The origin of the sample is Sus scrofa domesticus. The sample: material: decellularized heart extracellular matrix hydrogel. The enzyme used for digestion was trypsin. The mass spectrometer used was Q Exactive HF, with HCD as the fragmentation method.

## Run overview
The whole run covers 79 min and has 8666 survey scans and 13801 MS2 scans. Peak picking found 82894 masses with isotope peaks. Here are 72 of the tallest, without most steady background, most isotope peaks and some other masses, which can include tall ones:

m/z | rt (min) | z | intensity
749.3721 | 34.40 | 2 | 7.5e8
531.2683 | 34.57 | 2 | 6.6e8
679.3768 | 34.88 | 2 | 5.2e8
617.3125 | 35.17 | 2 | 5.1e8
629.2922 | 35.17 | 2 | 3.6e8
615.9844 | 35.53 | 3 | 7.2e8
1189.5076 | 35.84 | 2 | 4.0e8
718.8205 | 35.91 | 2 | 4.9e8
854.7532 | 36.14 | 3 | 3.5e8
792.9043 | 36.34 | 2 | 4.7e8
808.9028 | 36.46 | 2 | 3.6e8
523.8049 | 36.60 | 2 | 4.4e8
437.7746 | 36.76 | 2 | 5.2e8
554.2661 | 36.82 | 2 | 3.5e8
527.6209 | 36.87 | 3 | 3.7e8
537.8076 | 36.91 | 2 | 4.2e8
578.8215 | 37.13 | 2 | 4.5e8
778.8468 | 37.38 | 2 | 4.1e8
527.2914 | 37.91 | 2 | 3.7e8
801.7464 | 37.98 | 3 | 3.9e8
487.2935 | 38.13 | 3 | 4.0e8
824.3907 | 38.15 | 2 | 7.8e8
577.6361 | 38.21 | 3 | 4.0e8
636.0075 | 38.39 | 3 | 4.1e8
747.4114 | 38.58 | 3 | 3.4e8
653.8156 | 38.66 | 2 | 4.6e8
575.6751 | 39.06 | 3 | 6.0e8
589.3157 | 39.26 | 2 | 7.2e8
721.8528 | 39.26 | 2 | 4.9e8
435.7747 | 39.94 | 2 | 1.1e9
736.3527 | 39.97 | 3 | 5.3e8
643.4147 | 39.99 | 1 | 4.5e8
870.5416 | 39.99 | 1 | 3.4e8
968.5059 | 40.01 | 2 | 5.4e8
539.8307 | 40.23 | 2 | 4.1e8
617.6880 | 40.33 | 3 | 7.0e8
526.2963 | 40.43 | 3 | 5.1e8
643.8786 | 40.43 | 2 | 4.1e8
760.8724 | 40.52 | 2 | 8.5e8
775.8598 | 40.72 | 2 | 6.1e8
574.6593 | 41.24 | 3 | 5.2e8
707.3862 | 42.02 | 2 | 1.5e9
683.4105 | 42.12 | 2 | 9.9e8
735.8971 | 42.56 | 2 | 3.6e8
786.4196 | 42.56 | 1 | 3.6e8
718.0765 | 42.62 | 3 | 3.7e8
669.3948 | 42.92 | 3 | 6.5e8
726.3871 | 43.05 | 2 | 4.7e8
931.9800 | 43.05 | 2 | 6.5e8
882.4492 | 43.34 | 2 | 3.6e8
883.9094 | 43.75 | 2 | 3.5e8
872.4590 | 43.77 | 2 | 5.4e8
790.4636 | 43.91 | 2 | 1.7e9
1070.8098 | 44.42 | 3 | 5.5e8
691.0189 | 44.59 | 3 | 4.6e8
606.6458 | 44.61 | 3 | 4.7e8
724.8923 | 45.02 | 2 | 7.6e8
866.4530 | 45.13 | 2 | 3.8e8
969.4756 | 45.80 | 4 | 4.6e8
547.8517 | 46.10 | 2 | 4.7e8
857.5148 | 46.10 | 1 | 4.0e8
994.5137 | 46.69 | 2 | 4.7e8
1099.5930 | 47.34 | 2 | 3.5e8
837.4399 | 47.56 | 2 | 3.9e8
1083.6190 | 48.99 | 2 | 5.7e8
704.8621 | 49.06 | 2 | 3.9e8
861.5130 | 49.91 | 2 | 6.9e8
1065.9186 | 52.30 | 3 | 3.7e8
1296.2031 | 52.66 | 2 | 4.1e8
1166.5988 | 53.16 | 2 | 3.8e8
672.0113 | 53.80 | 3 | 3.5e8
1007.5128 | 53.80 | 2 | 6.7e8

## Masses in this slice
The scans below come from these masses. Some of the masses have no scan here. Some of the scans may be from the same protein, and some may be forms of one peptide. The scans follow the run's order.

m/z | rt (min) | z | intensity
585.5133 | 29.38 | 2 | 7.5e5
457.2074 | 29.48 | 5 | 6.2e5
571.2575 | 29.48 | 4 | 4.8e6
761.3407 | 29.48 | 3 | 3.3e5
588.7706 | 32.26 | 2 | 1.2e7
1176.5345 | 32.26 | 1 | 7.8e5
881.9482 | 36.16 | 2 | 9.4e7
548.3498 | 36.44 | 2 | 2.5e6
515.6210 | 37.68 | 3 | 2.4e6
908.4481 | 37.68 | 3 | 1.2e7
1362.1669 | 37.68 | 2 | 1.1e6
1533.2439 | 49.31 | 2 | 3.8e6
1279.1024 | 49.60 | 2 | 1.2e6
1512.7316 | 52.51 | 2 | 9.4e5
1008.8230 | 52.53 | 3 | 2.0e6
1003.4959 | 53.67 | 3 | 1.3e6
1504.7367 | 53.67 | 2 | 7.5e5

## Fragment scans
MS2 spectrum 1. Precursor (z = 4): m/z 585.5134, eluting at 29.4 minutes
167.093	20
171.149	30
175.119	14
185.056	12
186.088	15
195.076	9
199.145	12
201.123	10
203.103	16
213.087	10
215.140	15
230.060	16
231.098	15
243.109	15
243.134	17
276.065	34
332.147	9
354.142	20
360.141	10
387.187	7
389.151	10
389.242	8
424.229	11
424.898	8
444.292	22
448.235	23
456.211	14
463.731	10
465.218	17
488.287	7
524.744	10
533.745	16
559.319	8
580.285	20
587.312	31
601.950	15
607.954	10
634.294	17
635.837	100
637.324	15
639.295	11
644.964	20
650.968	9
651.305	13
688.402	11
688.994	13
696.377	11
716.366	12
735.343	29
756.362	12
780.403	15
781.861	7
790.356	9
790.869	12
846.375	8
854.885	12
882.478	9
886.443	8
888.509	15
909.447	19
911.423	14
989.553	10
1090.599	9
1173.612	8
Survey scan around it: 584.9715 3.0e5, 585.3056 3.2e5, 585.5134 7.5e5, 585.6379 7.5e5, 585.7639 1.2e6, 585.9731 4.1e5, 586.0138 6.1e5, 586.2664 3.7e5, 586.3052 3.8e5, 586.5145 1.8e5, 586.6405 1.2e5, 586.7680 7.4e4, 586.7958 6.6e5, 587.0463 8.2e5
Best match: C[Carbamidomethyl]DLELEANGRDHH[Carbamidomethyl]TADLC[Carbamidomethyl]R
Confidence: 0.65
Runners-up: C[Carbamidomethyl]DLELEANGRDH[Carbamidomethyl]HTADLC[Carbamidomethyl]R - 0.05; something else - 0.30
The site of the modification is ambiguous.
From: Protein-glutamine gamma-glutamyltransferase 2 (TGM2, A0A0B8RZZ6), if the peptide is right
Peak labels (best match):
| m/z | ion |
|---|---|
| 175.119 | y1+ |
| 448.235 | y3+ |
| 634.294 | y5+ |
| 735.343 | y6+ |
| 465.218 | y7++ |
| 533.745 | y8++ |
| 790.356 | y13++ |
| 854.885 | y14++ |
| 911.423 | y15++ |
| 607.954 | y15+++ |
| 650.968 | y16+++ |
| 276.065 | b2+ |
| 389.151 | b3+ |
| 456.211 | y7-H2O++ |
| 524.744 | y8-H2O++ |
| 781.861 | y13-NH3++ |
| 846.375 | y14-NH3++ |
| 243.109 | internal ANG |
| 651.305 | y16+++ 13C |

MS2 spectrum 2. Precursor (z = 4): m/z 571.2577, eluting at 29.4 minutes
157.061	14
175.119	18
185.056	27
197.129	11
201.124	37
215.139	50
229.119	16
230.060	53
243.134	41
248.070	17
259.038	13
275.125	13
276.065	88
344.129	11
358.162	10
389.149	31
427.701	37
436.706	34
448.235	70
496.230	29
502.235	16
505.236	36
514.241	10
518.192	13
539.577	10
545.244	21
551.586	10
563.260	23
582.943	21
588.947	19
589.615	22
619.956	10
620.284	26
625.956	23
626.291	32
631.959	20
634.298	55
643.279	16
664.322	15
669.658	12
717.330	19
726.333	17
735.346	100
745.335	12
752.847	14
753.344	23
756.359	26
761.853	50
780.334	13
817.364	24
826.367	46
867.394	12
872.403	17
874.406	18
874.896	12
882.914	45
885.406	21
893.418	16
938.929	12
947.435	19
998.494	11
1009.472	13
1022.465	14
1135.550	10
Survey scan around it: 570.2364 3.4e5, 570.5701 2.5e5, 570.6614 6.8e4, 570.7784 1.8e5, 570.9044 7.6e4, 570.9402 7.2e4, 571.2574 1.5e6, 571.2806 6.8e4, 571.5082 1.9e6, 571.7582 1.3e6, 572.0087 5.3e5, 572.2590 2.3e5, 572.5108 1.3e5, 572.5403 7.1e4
Best match: C[Carbamidomethyl]DLELEANGRDHHTADLC[Carbamidomethyl]R
Confidence: 0.99
From: Protein-glutamine gamma-glutamyltransferase 2 (TGM2, A0A0B8RZZ6)
Peak labels:
| m/z | ion |
|---|---|
| 175.119 | y1+ |
| 448.235 | y3+ |
| 563.260 | y4+ |
| 634.298 | y5+ |
| 735.346 | y6+ |
| 872.403 | y7+ |
| 436.706 | y7++ |
| 1009.472 | y8+ |
| 505.236 | y8++ |
| 726.333 | y12++ |
| 761.853 | y13++ |
| 826.367 | y14++ |
| 882.914 | y15++ |
| 588.947 | y15+++ |
| 947.435 | y16++ |
| 631.959 | y16+++ |
| 669.658 | y17+++ |
| 276.065 | b2+ |
| 389.149 | b3+ |
| 518.192 | b4+ |
| 545.244 | y4-H2O+ |
| 717.330 | y6-H2O+ |
| 427.701 | y7-H2O++ |
| 496.230 | y8-H2O++ |
| 752.847 | y13-H2O++ |
| 753.344 | y13-NH3++ |
| 817.364 | y14-H2O++ |
| 874.406 | y15-NH3++ |
| 938.929 | y16-NH3++ |
| 248.070 | a2+ |
| 201.124 | internal DL-CO |
| 215.139 | internal LE-CO |
| 229.119 | internal DL |
| 243.134 | internal LE |
| 275.125 | internal HH |
| 358.162 | internal DLE |

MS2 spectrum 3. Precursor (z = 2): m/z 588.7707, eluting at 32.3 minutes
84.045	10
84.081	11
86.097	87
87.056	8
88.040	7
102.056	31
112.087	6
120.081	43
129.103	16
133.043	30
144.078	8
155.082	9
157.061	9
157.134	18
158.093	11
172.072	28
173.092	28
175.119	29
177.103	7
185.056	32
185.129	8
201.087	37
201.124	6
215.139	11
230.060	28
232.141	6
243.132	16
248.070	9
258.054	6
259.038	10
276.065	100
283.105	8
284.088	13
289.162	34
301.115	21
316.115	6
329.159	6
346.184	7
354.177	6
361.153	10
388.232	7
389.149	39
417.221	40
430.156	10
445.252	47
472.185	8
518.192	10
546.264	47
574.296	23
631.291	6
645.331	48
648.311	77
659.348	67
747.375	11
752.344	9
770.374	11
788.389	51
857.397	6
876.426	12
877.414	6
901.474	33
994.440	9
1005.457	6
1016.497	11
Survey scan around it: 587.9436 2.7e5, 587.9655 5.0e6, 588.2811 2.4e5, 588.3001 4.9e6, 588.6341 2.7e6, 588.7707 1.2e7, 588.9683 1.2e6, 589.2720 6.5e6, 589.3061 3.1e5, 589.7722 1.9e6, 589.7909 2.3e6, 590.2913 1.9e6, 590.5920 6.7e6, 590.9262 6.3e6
Relative to scan 2, this peptide measures about 1105.47 Da lighter. Shared peaks include that scan's b2+, b3+, b4+ and y1+.
Best match: C[Carbamidomethyl]DLELEANGR
Confidence: 0.99
From: Protein-glutamine gamma-glutamyltransferase 2 (TGM2, A0A0B8RZZ6)
Peak labels:
| m/z | ion |
|---|---|
| 175.119 | y1+ |
| 232.141 | y2+ |
| 346.184 | y3+ |
| 417.221 | y4+ |
| 546.264 | y5+ |
| 659.348 | y6+ |
| 788.389 | y7+ |
| 901.474 | y8+ |
| 1016.497 | y9+ |
| 276.065 | b2+ |
| 389.149 | b3+ |
| 518.192 | b4+ |
| 158.093 | y1-NH3+ |
| 329.159 | y3-NH3+ |
| 770.374 | y7-H2O+ |
| 258.054 | b2-H2O+ |
| 133.043 | a1+ |
| 248.070 | a2+ |
| 361.153 | a3+ |
| 144.078 | internal NG-CO |
| 172.072 | internal NG |
| 215.139 | internal LE-CO |
| 243.132 | internal LE |
| 84.045 | imm E-H2O |
| 86.097 | imm L/I |
| 87.056 | imm N |
| 88.040 | imm D |
| 102.056 | imm E |
| 112.087 | imm R-NH3 |
Likely also present: AEVQDKGEFLAEGGGVR, 3+, precursor 587.96. Ions: b2+ 201.087, y4+ 388.232, y5+ 445.252, y6+ 574.296, y7+ 645.331, b8+ 857.397

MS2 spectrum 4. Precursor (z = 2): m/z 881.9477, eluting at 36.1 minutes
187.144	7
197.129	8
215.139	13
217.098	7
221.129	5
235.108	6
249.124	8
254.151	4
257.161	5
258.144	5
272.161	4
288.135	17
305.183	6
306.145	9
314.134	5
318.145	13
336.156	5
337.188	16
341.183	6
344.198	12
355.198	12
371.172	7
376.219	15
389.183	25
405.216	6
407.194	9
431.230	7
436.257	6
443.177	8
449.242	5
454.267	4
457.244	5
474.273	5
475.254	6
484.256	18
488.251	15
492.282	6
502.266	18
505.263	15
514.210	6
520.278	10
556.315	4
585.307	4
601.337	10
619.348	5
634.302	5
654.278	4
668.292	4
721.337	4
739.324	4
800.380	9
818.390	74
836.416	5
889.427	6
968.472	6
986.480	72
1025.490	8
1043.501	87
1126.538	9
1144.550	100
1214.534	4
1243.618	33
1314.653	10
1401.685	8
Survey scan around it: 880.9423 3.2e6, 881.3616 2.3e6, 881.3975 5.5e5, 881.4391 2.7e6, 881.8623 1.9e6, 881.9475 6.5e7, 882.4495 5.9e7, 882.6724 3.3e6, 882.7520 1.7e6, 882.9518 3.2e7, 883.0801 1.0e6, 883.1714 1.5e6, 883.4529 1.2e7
Best match: LTFSAVTGPAPSEEAGTK
Confidence: 0.99
From: Protein-glutamine gamma-glutamyltransferase 2 (TGM2, A0A0B8RZZ6)
Peak labels:
| m/z | ion |
|---|---|
| 305.183 | y3+ |
| 376.219 | y4+ |
| 505.263 | y5+ |
| 634.302 | y6+ |
| 721.337 | y7+ |
| 818.390 | y8+ |
| 889.427 | y9+ |
| 986.480 | y10+ |
| 1043.501 | y11+ |
| 1144.550 | y12+ |
| 1243.618 | y13+ |
| 1314.653 | y14+ |
| 1401.685 | y15+ |
| 215.139 | b2+ |
| 449.242 | b4+ |
| 520.278 | b5+ |
| 619.348 | b6+ |
| 800.380 | y8-H2O+ |
| 968.472 | y10-H2O+ |
| 1025.490 | y11-H2O+ |
| 1126.538 | y12-H2O+ |
| 197.129 | b2-H2O+ |
| 344.198 | b3-H2O+ |
| 431.230 | b4-H2O+ |
| 502.266 | b5-H2O+ |
| 601.337 | b6-H2O+ |
| 187.144 | a2+ |
| 492.282 | a5+ |
| 217.098 | internal FS-H2O |
| 221.129 | internal TF-CO |
| 235.108 | internal FS |
| 249.124 | internal TF |
| 254.151 | internal AVT-H2O |
| 258.144 | internal SAV |
| 272.161 | internal AVT |
| 288.135 | internal FSA-H2O |
| 306.145 | internal FSA |
| 314.134 | internal PSE |
| 318.145 | internal TFS-H2O |
| 336.156 | internal TFS |
| 355.198 | internal VTGP |
| 405.216 | internal FSAV |
| 407.194 | internal TFSA |
| 443.177 | internal PSEE |

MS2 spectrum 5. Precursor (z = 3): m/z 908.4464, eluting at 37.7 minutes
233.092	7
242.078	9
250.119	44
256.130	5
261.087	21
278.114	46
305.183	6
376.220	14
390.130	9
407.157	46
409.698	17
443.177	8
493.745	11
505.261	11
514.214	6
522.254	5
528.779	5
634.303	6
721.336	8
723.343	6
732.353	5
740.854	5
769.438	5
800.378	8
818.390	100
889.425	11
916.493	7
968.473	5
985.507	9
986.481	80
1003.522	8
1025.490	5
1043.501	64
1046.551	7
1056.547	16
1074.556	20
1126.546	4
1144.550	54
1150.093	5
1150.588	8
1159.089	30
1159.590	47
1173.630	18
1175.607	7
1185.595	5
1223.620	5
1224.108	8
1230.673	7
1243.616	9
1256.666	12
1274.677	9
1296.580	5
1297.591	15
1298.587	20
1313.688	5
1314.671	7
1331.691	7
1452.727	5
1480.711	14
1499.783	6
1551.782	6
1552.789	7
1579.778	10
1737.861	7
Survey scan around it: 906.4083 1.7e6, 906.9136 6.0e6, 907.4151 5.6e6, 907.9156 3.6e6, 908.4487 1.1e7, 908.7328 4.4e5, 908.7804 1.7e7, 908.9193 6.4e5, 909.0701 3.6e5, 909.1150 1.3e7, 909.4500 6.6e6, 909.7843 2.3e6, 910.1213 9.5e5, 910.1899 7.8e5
Against scan 4, this peptide measures about 960.44 Da heavier. The peaks in common include scan 4's y6+, y7+, y8+, y9+, y10+, y11+, y12+ and y13+. Moved by the same mass: that scan's b5+ to 1480.711 (b13+ here), b6+ to 1579.778 (b14+ here).
Best match: NYEPSVDRLTFSAVTGPAPSEEAGTK
Confidence: 0.99
From: Protein-glutamine gamma-glutamyltransferase 2 (TGM2, A0A0B8RZZ6)
Peak labels:
| m/z | ion |
|---|---|
| 305.183 | y3+ |
| 376.220 | y4+ |
| 505.261 | y5+ |
| 634.303 | y6+ |
| 721.336 | y7+ |
| 818.390 | y8+ |
| 409.698 | y8++ |
| 889.425 | y9+ |
| 986.481 | y10+ |
| 493.745 | y10++ |
| 1043.501 | y11+ |
| 522.254 | y11++ |
| 1144.550 | y12+ |
| 1243.616 | y13+ |
| 1159.089 | y23++ |
| 1223.620 | y24++ |
| 278.114 | b2+ |
| 407.157 | b3+ |
| 1480.711 | b13+ |
| 740.854 | b13++ |
| 1579.778 | b14+ |
| 1737.861 | b16+ |
| 800.378 | y8-H2O+ |
| 968.473 | y10-H2O+ |
| 1025.490 | y11-H2O+ |
| 1126.546 | y12-H2O+ |
| 1150.093 | y23-H2O++ |
| 261.087 | b2-NH3+ |
| 390.130 | b3-NH3+ |
| 250.119 | a2+ |
| 1551.782 | a14+ |
| 256.130 | internal TGP |
| 443.177 | internal PSEE |
| 514.214 | internal PSEEA |
| 1150.588 | y23-H2O++ 13C |
| 1159.590 | y23++ 13C |
| 1552.789 | a14+ 13C |

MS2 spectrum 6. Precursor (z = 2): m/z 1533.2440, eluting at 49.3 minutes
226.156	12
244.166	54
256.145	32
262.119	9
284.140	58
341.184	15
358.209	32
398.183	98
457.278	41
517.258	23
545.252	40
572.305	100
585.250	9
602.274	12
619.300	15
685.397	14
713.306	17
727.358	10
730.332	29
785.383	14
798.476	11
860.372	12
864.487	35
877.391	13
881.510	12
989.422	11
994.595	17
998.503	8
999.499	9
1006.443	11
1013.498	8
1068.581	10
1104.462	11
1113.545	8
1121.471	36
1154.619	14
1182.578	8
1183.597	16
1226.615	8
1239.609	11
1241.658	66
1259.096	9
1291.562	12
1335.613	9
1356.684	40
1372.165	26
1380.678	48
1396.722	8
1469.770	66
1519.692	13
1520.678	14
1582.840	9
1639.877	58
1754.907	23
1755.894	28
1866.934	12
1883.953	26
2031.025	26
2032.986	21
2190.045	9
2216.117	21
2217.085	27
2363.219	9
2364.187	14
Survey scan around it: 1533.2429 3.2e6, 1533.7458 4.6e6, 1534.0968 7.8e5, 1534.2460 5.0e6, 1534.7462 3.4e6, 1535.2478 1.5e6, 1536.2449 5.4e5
Best match: SIPWNFGQFEDGILDSC[Carbamidomethyl]LM[Carbamidomethyl]LLDVNPK
Confidence: 0.15
Runners-up: [Carbamidomethyl]-SIPWNFGQFEDGILDSC[Carbamidomethyl]LMLLDVNPK - 0.10; something else - 0.75
The site of the modification is ambiguous.
From: Protein-glutamine gamma-glutamyltransferase 2 (TGM2, A0A0B8RZZ6), if the peptide is right
Peak labels (best match):
| m/z | ion |
|---|---|
| 244.166 | y2+ |
| 358.209 | y3+ |
| 457.278 | y4+ |
| 572.305 | y5+ |
| 798.476 | y7+ |
| 226.156 | y2-H2O+ |
| 341.184 | y3-NH3+ |
| 727.358 | b6-H2O+ |
| 398.183 | internal PWN |
| 545.252 | internal PWNF |
| 602.274 | internal PWNFG |
| 730.332 | internal PWNFGQ |

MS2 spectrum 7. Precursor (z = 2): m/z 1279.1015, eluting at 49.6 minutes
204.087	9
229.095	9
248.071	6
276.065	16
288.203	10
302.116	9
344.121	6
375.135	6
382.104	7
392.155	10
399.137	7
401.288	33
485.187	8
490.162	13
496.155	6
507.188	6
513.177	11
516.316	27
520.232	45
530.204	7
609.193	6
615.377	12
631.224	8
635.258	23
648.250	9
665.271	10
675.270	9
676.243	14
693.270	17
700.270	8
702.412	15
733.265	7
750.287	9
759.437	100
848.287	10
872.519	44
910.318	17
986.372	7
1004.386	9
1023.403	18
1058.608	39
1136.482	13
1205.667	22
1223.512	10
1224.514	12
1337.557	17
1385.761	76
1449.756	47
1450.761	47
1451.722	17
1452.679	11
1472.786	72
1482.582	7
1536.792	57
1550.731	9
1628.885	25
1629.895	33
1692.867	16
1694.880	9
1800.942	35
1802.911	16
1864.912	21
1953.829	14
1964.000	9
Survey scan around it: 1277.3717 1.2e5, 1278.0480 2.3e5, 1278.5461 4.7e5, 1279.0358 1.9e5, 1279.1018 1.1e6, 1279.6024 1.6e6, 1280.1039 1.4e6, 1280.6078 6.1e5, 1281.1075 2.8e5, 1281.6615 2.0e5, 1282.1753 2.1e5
Best match: WDNNYGDGVSPM[Oxidation]FWIGSVDILR
Confidence: 0.99
From: Protein-glutamine gamma-glutamyltransferase 2 (TGM2, A0A0B8RZZ6)
Peak labels:
| m/z | ion |
|---|---|
| 288.203 | y2+ |
| 401.288 | y3+ |
| 516.316 | y4+ |
| 615.377 | y5+ |
| 702.412 | y6+ |
| 759.437 | y7+ |
| 872.519 | y8+ |
| 1058.608 | y9+ |
| 1205.667 | y10+ |
| 1449.756 | y12+ |
| 1536.792 | y13+ |
| 1692.867 | y15+ |
| 1864.912 | y17+ |
| 302.116 | b2+ |
| 530.204 | b4+ |
| 693.270 | b5+ |
| 750.287 | b6+ |
| 1385.761 | y12-CH4SO+ |
| 1472.786 | y13-CH4SO+ |
| 1628.885 | y15-CH4SO+ |
| 1800.942 | y17-CH4SO+ |
| 1964.000 | y18-CH4SO+ |
| 399.137 | b3-NH3+ |
| 513.177 | b4-NH3+ |
| 676.243 | b5-NH3+ |
| 733.265 | b6-NH3+ |
| 848.287 | b7-NH3+ |
| 1004.386 | b9-NH3+ |
| 1482.582 | b13-NH3+ |
| 665.271 | a5+ |
| 229.095 | internal NN |
| 344.121 | internal DNN |
| 392.155 | internal NNY |
| 507.188 | internal DNNY |
| 1450.761 | y12+ 13C |
| 1629.895 | y15-CH4SO+ 13C |

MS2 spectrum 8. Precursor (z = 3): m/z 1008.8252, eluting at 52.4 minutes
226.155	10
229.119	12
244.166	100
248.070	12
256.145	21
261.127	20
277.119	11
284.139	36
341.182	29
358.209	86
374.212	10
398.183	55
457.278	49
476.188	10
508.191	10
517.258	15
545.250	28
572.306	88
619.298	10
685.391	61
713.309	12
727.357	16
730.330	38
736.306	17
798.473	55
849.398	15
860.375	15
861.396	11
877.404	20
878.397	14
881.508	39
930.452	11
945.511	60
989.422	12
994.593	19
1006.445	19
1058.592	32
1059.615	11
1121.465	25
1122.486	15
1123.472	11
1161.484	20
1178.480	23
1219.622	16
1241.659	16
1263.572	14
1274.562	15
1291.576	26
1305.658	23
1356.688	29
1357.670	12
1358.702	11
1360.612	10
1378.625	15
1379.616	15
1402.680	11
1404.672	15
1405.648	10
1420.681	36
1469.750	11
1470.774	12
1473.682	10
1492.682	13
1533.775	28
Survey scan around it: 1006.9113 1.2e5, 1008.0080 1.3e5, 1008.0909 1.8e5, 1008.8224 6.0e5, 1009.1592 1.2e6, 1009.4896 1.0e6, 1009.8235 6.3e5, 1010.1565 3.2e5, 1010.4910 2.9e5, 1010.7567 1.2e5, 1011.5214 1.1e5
Best match: SIPWNFGQFEDGILDSC[Carbamidomethyl]LM[Oxidation]LLDVNPK
Confidence: 0.99
From: Protein-glutamine gamma-glutamyltransferase 2 (TGM2, A0A0B8RZZ6)
Peak labels:
| m/z | ion |
|---|---|
| 244.166 | y2+ |
| 358.209 | y3+ |
| 457.278 | y4+ |
| 572.306 | y5+ |
| 685.391 | y6+ |
| 798.473 | y7+ |
| 945.511 | y8+ |
| 1058.592 | y9+ |
| 1305.658 | y11+ |
| 1420.681 | y12+ |
| 1533.775 | y13+ |
| 930.452 | b8+ |
| 226.155 | y2-H2O+ |
| 341.182 | y3-NH3+ |
| 881.508 | y8-CH4SO+ |
| 994.593 | y9-CH4SO+ |
| 1241.659 | y11-CH4SO+ |
| 1356.688 | y12-CH4SO+ |
| 1402.680 | y12-H2O+ |
| 727.357 | b6-H2O+ |
| 1360.612 | b12-H2O+ |
| 1473.682 | b13-H2O+ |
| 229.119 | internal LD |
| 248.070 | internal SC[Carbamidomethyl] |
| 256.145 | internal PW-CO |
| 261.127 | internal LM[Oxidation] |
| 277.119 | internal FE |
| 284.139 | internal PW |
| 374.212 | internal LM[Oxidation]L |
| 398.183 | internal PWN |
| 508.191 | internal SC[Carbamidomethyl]LM[Oxidation] |
| 545.250 | internal PWNF |
| 730.330 | internal PWNFGQ |

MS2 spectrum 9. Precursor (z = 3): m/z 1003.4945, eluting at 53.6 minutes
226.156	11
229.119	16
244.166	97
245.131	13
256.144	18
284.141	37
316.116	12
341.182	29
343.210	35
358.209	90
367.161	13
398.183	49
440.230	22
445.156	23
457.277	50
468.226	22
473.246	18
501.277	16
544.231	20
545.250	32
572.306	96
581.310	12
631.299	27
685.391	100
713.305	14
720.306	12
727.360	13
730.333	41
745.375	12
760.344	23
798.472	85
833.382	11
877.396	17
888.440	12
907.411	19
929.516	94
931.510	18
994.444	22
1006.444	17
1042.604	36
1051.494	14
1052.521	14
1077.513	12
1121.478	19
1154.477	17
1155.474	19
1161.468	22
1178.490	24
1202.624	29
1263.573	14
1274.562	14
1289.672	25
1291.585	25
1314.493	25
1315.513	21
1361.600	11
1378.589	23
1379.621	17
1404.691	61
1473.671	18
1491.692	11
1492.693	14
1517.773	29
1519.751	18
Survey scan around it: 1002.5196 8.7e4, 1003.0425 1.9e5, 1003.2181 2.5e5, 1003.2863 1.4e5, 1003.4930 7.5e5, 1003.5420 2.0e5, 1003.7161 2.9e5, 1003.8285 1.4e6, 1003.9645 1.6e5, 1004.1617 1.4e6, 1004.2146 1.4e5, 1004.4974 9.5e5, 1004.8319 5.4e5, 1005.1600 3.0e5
Against scan 8, the neutral mass is about 15.99 Da lighter. Shared peaks include that scan's y2+, y3+, y4+, y5+, y6+ and y7+. Shifted by that mass: scan 8's y8+ to 929.516, y9+ to 1042.604, y11+ to 1289.672, y12+ to 1404.691, y13+ to 1517.773.
Best match: SIPWNFGQFEDGILDSC[Carbamidomethyl]LMLLDVNPK
Confidence: 0.99
From: Protein-glutamine gamma-glutamyltransferase 2 (TGM2, A0A0B8RZZ6)
Peak labels:
| m/z | ion |
|---|---|
| 244.166 | y2+ |
| 358.209 | y3+ |
| 457.277 | y4+ |
| 572.306 | y5+ |
| 685.391 | y6+ |
| 798.472 | y7+ |
| 929.516 | y8+ |
| 1042.604 | y9+ |
| 1202.624 | y10+ |
| 1289.672 | y11+ |
| 1404.691 | y12+ |
| 1517.773 | y13+ |
| 745.375 | b6+ |
| 1077.513 | b9+ |
| 1491.692 | b13+ |
| 226.156 | y2-H2O+ |
| 341.182 | y3-NH3+ |
| 727.360 | b6-H2O+ |
| 1473.671 | b13-H2O+ |
| 229.119 | internal LD |
| 245.131 | internal LM |
| 256.144 | internal PW-CO |
| 284.141 | internal PW |
| 398.183 | internal PWN |
| 473.246 | internal MLLD |
| 545.250 | internal PWNF |
| 730.333 | internal PWNFGQ |
| 1492.693 | b13+ 13C |

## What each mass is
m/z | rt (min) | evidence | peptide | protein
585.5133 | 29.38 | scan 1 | C[Carbamidomethyl]DLELEANGRDHH[Carbamidomethyl]TADLC[Carbamidomethyl]R (uncertain) | TGM2, if the peptide is right
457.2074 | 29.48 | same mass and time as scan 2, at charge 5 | C[Carbamidomethyl]DLELEANGRDHHTADLC[Carbamidomethyl]R | TGM2
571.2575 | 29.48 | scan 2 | C[Carbamidomethyl]DLELEANGRDHHTADLC[Carbamidomethyl]R | TGM2
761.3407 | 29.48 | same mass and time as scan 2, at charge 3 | C[Carbamidomethyl]DLELEANGRDHHTADLC[Carbamidomethyl]R | TGM2
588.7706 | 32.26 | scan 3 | C[Carbamidomethyl]DLELEANGR | TGM2
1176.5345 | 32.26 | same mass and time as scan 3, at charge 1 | C[Carbamidomethyl]DLELEANGR | TGM2
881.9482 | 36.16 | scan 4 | LTFSAVTGPAPSEEAGTK | TGM2
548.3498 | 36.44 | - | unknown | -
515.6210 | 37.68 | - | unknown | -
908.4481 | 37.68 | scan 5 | NYEPSVDRLTFSAVTGPAPSEEAGTK | TGM2
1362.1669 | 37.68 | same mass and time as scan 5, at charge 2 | NYEPSVDRLTFSAVTGPAPSEEAGTK | TGM2
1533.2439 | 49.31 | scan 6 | SIPWNFGQFEDGILDSC[Carbamidomethyl]LM[Carbamidomethyl]LLDVNPK (only a guess) | TGM2, if the peptide is right
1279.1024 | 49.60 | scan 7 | WDNNYGDGVSPM[Oxidation]FWIGSVDILR | TGM2
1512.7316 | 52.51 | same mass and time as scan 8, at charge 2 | SIPWNFGQFEDGILDSC[Carbamidomethyl]LM[Oxidation]LLDVNPK | TGM2
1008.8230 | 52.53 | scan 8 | SIPWNFGQFEDGILDSC[Carbamidomethyl]LM[Oxidation]LLDVNPK | TGM2
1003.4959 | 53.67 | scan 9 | SIPWNFGQFEDGILDSC[Carbamidomethyl]LMLLDVNPK | TGM2
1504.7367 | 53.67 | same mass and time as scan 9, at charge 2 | SIPWNFGQFEDGILDSC[Carbamidomethyl]LMLLDVNPK | TGM2

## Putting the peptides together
- Scans 2, 3, 4, 5, 7, 8 and 9: 6 peptides of Protein-glutamine gamma-glutamyltransferase 2 (TGM2, A0A0B8RZZ6). These scans cover residues 10-28, 49-74, 177-202 and 241-262 of its 687 residues. Scans 1 and 6 may belong here too.